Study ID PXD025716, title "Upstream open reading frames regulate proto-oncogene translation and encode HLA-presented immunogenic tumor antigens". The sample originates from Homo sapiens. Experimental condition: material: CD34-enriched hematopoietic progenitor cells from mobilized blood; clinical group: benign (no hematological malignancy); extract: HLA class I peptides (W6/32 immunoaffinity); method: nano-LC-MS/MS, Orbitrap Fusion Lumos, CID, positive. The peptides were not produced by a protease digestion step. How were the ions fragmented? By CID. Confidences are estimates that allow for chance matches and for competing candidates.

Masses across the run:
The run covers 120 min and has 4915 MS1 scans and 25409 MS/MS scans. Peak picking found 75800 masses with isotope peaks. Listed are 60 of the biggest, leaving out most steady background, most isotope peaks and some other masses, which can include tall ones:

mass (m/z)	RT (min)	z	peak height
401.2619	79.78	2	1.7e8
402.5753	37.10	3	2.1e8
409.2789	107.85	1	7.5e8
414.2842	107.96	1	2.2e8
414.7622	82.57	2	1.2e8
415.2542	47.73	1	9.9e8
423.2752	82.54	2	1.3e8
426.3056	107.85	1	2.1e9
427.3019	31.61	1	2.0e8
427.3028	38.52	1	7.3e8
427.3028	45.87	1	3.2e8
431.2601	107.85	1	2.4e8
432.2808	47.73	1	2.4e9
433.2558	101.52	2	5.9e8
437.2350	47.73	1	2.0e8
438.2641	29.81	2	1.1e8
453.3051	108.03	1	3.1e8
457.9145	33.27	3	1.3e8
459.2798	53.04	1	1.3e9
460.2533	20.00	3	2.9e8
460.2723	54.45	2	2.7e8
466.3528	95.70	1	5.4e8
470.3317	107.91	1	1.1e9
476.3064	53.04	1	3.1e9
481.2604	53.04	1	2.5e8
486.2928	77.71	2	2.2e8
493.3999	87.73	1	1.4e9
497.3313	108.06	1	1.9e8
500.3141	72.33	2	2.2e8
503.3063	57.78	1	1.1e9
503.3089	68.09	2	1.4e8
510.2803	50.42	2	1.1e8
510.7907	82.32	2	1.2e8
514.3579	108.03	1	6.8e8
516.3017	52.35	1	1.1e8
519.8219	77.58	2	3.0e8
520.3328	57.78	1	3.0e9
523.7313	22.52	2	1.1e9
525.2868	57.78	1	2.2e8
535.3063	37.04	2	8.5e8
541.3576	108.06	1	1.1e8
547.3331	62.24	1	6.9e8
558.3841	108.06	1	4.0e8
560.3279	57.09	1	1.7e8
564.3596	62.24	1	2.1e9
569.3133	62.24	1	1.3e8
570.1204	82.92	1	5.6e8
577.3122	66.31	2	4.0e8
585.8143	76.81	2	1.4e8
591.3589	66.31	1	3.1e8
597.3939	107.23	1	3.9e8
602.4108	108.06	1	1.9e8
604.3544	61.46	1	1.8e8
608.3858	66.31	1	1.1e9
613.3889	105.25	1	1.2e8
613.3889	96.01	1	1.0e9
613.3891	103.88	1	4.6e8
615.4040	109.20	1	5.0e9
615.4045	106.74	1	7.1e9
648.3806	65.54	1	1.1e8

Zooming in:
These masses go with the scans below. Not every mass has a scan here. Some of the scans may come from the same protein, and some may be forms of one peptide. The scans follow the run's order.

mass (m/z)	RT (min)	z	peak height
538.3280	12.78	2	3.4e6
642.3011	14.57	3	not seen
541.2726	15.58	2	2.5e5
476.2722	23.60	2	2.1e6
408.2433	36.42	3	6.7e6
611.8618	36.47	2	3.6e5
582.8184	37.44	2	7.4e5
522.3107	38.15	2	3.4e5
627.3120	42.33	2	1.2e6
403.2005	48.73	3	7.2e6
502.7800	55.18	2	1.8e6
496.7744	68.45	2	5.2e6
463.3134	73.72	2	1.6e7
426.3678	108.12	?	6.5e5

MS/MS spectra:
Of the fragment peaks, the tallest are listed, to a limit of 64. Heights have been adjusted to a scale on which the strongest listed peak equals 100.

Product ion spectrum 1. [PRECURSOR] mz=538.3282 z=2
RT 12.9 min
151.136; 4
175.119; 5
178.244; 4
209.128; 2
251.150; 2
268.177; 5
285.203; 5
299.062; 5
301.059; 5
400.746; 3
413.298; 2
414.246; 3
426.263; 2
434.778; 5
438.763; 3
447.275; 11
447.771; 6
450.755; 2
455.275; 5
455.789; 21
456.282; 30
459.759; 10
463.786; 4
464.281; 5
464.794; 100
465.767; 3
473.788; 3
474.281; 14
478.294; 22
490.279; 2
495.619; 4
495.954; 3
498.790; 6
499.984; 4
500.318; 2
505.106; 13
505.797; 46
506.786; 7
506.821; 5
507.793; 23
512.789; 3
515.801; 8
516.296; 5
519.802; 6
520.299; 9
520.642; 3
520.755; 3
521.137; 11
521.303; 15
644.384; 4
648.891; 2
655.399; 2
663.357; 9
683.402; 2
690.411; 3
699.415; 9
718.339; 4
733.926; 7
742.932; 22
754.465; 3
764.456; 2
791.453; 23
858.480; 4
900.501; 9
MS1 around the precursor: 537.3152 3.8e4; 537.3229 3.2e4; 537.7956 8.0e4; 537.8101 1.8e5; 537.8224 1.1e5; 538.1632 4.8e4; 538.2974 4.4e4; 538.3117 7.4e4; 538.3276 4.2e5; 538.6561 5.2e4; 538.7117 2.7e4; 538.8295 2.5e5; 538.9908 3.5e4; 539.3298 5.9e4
Proposed peptide: KRKGGQVRF
Conf.: 0.99
Interpreted peaks: {"b2-NH3": 268.177, "b2": 285.203, "b3": 413.298, "b8-NH3 2+": 447.275, "b8 2+": 455.789, "y8-NH3 2+": 465.767, "y8 2+": 474.281, "b6": 655.399, "y6": 663.357, "b7": 754.465, "y7": 791.453}

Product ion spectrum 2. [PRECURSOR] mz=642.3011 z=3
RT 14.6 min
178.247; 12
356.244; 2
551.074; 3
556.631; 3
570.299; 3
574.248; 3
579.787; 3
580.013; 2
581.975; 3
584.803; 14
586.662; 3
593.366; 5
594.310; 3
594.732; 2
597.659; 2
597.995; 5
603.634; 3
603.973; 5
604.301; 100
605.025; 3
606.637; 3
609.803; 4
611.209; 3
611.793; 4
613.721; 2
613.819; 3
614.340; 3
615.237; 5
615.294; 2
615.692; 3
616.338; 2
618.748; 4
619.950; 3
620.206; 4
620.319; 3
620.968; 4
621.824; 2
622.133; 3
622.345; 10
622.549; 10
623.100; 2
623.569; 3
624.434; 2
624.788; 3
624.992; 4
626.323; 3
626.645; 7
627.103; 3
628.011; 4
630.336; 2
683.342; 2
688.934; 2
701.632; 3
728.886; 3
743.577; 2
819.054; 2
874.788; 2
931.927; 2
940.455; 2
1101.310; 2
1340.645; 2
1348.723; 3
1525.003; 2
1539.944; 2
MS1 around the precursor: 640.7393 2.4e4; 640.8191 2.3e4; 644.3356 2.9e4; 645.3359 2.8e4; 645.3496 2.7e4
Proposed peptide: unidentified

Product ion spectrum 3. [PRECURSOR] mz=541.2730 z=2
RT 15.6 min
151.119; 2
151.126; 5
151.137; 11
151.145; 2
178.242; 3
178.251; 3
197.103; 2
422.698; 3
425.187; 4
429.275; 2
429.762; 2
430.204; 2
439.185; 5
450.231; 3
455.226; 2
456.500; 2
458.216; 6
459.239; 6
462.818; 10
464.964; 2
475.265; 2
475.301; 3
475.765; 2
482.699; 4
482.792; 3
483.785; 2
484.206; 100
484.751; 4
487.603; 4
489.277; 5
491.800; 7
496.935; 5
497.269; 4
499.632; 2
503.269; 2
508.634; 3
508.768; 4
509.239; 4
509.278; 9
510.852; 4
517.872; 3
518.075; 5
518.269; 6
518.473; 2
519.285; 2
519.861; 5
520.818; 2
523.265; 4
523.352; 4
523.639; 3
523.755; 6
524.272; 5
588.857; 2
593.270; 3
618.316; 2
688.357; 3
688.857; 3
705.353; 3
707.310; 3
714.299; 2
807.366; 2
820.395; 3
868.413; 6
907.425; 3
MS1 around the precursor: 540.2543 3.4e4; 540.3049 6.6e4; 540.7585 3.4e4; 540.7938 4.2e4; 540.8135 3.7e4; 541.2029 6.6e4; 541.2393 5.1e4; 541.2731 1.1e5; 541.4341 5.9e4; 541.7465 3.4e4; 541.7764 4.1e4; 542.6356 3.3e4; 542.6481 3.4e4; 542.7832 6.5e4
Proposed peptide: GRYSENISR
Conf.: 0.90
Interpreted peaks: {"b2-NH3": 197.103, "y4": 489.277, "b5": 593.270, "y5": 618.316, "y6": 705.353, "b6": 707.310, "b7": 820.395, "y7": 868.413, "b8": 907.425}

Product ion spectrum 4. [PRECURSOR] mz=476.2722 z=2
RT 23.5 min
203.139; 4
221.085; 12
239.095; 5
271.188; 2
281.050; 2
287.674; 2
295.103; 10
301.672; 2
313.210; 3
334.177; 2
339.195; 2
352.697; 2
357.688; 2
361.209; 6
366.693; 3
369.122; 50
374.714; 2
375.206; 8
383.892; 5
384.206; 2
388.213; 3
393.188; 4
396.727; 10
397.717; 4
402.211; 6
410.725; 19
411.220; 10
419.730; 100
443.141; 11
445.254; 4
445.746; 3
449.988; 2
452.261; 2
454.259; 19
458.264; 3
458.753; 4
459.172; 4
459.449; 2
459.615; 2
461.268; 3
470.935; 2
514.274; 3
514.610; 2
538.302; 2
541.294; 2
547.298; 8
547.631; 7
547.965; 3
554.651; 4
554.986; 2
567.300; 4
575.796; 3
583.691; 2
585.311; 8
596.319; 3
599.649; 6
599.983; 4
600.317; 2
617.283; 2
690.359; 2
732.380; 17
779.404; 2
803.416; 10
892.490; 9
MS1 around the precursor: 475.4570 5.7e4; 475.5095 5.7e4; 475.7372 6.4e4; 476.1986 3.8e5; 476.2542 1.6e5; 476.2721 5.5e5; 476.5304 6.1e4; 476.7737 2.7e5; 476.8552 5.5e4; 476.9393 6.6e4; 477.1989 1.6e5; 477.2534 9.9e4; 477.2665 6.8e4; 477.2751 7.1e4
Proposed peptide: RRTSTFAL
Conf.: 0.95
Interpreted peaks: {"y2": 203.139, "b5 2+": 301.672, "b2": 313.210, "b6-NH3 2+": 366.693, "b6 2+": 375.206, "b7-NH3 2+": 402.211, "b7 2+": 410.725, "b5-NH3": 585.311, "b6-NH3": 732.380, "b7-NH3": 803.416}

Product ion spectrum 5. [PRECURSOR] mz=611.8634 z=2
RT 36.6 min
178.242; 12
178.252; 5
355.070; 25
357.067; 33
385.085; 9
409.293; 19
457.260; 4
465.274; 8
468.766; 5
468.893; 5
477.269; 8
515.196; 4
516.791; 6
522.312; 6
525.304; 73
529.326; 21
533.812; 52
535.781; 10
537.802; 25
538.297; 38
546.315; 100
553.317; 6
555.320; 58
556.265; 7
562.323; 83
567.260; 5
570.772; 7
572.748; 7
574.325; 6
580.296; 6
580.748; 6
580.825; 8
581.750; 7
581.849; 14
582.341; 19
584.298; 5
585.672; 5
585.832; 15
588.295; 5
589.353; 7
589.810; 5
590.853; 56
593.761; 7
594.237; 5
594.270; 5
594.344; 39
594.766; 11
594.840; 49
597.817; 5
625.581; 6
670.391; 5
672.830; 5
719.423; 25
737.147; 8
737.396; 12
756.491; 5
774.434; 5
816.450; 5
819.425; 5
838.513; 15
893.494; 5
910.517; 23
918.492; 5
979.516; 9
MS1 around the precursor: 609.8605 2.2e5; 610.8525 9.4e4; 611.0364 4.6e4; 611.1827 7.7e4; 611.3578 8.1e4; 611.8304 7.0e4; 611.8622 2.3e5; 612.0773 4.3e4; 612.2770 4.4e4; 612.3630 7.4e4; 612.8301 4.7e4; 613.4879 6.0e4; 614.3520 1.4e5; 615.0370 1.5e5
Proposed peptide: RRFNYVVRL
Conf.: 0.99
Interpreted peaks: {"y8-NH3 2+": 525.304, "y8 2+": 533.812, "b8-NH3 2+": 537.802, "b8 2+": 546.315, "b4": 574.325, "b5": 737.396, "b6-NH3": 819.425, "y7-NH3": 893.494, "y7": 910.517, "b7-NH3": 918.492}

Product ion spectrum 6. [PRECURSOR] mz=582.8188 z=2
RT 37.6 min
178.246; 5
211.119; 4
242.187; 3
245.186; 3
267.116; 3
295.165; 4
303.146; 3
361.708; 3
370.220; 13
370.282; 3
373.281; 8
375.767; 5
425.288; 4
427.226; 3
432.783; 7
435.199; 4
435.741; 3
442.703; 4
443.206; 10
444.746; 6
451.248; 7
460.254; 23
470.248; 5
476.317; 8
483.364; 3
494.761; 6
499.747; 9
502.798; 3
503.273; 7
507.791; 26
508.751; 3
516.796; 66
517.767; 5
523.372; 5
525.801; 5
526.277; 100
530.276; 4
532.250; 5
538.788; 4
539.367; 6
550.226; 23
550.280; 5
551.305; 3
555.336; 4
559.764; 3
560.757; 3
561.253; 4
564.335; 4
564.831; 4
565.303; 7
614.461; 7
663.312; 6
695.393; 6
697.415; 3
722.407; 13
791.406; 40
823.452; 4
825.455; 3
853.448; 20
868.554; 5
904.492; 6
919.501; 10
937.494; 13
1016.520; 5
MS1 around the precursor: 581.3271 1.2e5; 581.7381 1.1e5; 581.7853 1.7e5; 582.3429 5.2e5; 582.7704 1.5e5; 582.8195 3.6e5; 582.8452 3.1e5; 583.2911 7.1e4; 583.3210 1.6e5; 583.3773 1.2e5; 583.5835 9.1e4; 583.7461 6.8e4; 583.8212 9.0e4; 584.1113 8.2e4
Proposed peptide: ARNQLRMYL
Conf.: 0.99
Interpreted peaks: {"b2-NH3": 211.119, "y2": 295.165, "b6-NH3 2+": 361.708, "b6 2+": 370.220, "b7-NH3 2+": 427.226, "b7 2+": 435.741, "b4": 470.248, "y8-NH3 2+": 538.788, "y5": 695.393, "b6-NH3": 722.407, "y6": 823.452, "b7-NH3": 853.448, "y7": 937.494, "b8-NH3": 1016.520}
Likely also present: YRDDLKKLL, charge 2, m/z 582.34; its peaks: y2 245.186, y3 373.281, b3 435.199, b4 550.226, y5 614.461, b5 663.312, b6 791.406, b7 919.501

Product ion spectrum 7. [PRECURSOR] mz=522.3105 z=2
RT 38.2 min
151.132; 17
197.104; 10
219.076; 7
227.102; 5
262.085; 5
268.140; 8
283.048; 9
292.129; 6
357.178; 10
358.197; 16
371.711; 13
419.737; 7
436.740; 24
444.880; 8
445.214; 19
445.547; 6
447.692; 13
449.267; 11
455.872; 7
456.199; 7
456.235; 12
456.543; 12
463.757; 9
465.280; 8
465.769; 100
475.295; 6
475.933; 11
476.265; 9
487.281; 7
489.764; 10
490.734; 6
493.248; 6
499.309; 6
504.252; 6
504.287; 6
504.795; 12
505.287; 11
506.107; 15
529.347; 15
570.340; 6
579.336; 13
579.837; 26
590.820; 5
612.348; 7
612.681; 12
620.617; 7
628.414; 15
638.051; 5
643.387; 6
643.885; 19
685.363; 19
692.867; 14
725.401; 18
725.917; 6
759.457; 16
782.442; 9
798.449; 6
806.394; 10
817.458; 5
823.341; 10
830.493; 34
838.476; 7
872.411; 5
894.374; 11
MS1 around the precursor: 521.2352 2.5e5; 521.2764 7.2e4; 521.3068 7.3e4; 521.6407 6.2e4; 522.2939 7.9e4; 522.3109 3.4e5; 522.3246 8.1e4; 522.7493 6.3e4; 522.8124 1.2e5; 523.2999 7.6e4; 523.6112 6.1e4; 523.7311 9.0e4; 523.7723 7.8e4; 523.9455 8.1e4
Proposed peptide: GRAMVARLGL
Conf.: 0.99
Interpreted peaks: {"b2-NH3": 197.104, "b3-NH3": 268.140, "b7 2+": 371.711, "b8-NH3 2+": 419.737, "y5": 529.347, "y6": 628.414, "y7": 759.457, "y8": 830.493, "b8-NH3": 838.476}

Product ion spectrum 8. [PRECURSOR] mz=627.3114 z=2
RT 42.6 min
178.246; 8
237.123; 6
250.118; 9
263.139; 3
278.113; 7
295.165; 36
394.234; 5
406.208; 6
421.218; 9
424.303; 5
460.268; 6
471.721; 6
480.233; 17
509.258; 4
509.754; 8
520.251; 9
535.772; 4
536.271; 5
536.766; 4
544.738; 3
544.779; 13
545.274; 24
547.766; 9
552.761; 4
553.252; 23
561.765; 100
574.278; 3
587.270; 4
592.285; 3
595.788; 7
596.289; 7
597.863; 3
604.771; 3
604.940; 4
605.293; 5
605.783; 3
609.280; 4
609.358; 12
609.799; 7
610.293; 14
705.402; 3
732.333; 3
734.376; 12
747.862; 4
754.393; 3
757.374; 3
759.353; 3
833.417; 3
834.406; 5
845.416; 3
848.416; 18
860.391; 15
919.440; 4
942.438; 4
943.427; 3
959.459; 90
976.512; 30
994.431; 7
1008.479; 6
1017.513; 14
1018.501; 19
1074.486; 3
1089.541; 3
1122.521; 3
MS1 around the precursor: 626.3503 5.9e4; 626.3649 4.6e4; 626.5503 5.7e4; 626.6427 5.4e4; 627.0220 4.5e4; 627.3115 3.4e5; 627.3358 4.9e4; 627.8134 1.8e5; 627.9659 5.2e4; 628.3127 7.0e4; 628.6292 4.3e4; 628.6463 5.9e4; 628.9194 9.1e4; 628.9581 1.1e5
Proposed peptide: NYKNPDQVYL
Conf.: 0.99
Interpreted peaks: {"a2": 250.118, "int. VY": 263.139, "b2": 278.113, "y2": 295.165, "y3": 394.234, "b3": 406.208, "b8-NH3 2+": 471.721, "b8 2+": 480.233, "b4": 520.251, "b9-H2O 2+": 552.761, "b9-NH3 2+": 553.252, "b9 2+": 561.765, "b6": 732.333, "y6": 734.376, "y7": 848.416, "b7": 860.391, "b8-NH3": 942.438, "b8": 959.459, "y8": 976.512, "b9": 1122.521}

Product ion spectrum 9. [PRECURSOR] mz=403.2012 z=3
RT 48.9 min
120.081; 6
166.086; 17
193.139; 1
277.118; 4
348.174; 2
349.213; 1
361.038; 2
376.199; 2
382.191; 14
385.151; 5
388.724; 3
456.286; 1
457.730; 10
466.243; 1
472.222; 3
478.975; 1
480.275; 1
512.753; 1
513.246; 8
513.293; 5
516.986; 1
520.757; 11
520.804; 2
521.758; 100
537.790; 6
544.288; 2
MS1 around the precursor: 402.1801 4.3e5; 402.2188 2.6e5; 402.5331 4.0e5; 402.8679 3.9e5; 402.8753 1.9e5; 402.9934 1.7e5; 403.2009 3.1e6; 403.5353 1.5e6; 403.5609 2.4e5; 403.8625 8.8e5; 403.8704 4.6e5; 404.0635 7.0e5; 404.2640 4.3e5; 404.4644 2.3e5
Proposed peptide: GRFKDFYQF
Conf.: 0.90
Interpreted peaks: {"F immonium": 120.081, "y1": 166.086, "y2-NH3": 277.118, "b6 2+": 376.199, "b7 2+": 457.730, "b8-H2O 2+": 512.753, "b8-NH3 2+": 513.246, "b8 2+": 521.758}

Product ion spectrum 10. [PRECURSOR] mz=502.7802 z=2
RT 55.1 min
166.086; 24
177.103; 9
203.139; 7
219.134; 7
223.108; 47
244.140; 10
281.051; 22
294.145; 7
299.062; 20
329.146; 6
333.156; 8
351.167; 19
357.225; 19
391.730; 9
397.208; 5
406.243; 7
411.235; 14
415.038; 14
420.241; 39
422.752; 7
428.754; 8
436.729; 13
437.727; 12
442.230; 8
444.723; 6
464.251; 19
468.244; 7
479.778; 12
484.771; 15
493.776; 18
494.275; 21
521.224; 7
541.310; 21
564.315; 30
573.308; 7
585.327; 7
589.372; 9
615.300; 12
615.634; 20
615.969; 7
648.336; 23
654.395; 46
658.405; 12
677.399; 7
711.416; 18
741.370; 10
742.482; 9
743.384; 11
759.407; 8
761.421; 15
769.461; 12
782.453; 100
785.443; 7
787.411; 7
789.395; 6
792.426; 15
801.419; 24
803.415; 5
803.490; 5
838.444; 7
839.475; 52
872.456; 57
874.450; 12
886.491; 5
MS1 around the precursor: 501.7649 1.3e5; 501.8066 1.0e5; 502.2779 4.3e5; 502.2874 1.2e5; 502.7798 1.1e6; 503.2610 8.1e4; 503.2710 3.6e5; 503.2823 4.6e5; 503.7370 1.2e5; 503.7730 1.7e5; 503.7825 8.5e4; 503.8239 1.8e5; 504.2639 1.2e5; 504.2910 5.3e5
Proposed peptide: SRLPSLGAGF
Conf.: 0.99
Interpreted peaks: {"y1": 166.086, "y2": 223.108, "b2": 244.140, "y3": 294.145, "y4-H2O": 333.156, "y4": 351.167, "b3": 357.225, "b8 2+": 391.730, "b9-H2O 2+": 411.235, "b9 2+": 420.241, "y5": 464.251, "precursor-H2O 2+": 493.776, "precursor-H2O 2+ 13C": 494.275, "b5": 541.310, "y7": 648.336, "b6": 654.395, "b7": 711.416, "y8": 761.421, "b8": 782.453, "b9": 839.475}

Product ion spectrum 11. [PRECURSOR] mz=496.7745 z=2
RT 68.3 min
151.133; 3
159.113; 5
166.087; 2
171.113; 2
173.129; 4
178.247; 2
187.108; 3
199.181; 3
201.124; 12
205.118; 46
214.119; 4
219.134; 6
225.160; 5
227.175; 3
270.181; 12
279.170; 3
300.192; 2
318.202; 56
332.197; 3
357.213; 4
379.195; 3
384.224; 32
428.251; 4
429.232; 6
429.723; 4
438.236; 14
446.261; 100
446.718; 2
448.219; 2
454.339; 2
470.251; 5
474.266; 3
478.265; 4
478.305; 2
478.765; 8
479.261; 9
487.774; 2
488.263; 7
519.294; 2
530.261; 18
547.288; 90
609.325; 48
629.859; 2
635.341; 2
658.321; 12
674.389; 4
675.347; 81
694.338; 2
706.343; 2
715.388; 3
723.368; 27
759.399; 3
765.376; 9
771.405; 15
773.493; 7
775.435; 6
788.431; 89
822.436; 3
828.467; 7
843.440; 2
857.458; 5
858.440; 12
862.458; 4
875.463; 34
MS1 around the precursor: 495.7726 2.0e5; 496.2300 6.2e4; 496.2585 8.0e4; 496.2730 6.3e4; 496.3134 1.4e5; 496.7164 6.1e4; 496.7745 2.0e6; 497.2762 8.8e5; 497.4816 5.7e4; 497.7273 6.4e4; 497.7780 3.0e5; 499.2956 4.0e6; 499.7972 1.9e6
Proposed peptide: GLVNYQISV
Conf.: 0.99
Interpreted peaks: {"b2": 171.113, "int. IS-CO": 173.129, "y2-H2O": 187.108, "int. IS": 201.124, "y2": 205.118, "int. VN": 214.119, "b3": 270.181, "y3-H2O": 300.192, "y3": 318.202, "b4": 384.224, "y4-H2O": 428.251, "y4-NH3": 429.232, "y4": 446.261, "precursor-H2O 2+": 487.774, "precursor-NH3 2+": 488.263, "a5": 519.294, "b5-NH3": 530.261, "b5": 547.288, "y5": 609.325, "b6-NH3": 658.321, "b6": 675.347, "y6-NH3": 706.343, "y6": 723.368, "b7-NH3": 771.405, "b7": 788.431, "y7": 822.436, "b8-H2O": 857.458, "b8-NH3": 858.440, "b8": 875.463}

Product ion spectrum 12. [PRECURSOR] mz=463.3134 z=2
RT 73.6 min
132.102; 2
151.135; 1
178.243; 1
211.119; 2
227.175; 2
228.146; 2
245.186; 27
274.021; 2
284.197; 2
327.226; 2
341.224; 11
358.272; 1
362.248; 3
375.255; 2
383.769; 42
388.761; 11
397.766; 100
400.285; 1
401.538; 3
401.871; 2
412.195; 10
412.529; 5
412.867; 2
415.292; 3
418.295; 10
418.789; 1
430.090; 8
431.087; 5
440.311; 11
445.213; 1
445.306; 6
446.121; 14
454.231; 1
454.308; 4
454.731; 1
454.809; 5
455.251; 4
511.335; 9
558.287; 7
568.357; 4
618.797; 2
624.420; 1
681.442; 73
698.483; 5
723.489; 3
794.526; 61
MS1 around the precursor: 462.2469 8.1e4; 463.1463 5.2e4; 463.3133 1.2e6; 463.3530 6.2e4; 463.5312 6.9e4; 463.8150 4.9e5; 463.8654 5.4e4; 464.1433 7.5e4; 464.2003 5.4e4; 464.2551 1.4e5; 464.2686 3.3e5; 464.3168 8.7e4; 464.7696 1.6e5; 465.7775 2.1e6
Proposed peptide: ARLGLGLLL
Conf.: 0.95
Interpreted peaks: {"y1": 132.102, "b2-NH3": 211.119, "y2-H2O": 227.175, "b2": 228.146, "y2": 245.186, "int. LGL": 284.197, "y3": 358.272, "b8-H2O 2+": 388.761, "b8 2+": 397.766, "y4": 415.292, "precursor-H2O 2+": 454.308, "b5": 511.335, "b6": 568.357, "b7": 681.442, "y7": 698.483, "b8": 794.526}

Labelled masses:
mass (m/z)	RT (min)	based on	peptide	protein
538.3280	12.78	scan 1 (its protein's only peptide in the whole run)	KRKGGQVRF	HHEX (rests on one peptide)
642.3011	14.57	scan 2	unlabelled	-
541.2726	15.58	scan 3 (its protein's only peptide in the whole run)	GRYSENISR	CCR6 (rests on one peptide)
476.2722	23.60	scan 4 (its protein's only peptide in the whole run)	RRTSTFAL	UQCR10 (rests on one peptide)
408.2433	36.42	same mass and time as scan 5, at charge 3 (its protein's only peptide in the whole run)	RRFNYVVRL	FBXO32 (rests on one peptide)
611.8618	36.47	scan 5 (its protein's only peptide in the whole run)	RRFNYVVRL	FBXO32 (rests on one peptide)
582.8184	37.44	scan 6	ARNQLRMYL	YIF1B
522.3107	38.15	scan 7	GRAMVARLGL	CD24
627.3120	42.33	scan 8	NYKNPDQVYL	VRK1
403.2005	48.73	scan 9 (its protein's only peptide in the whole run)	GRFKDFYQF	DCUN1D1 (rests on one peptide)
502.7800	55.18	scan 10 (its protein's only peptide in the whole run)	SRLPSLGAGF	PELP1 (rests on one peptide)
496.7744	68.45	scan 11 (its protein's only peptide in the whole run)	GLVNYQISV	GUSB (rests on one peptide)
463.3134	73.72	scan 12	ARLGLGLLL	CD24
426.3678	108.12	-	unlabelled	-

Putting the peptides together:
- Scans 7 and 12: 2 peptides of Signal transducer CD24 (CD24, P25063). These scans cover residues 2-15 of its 80 residues.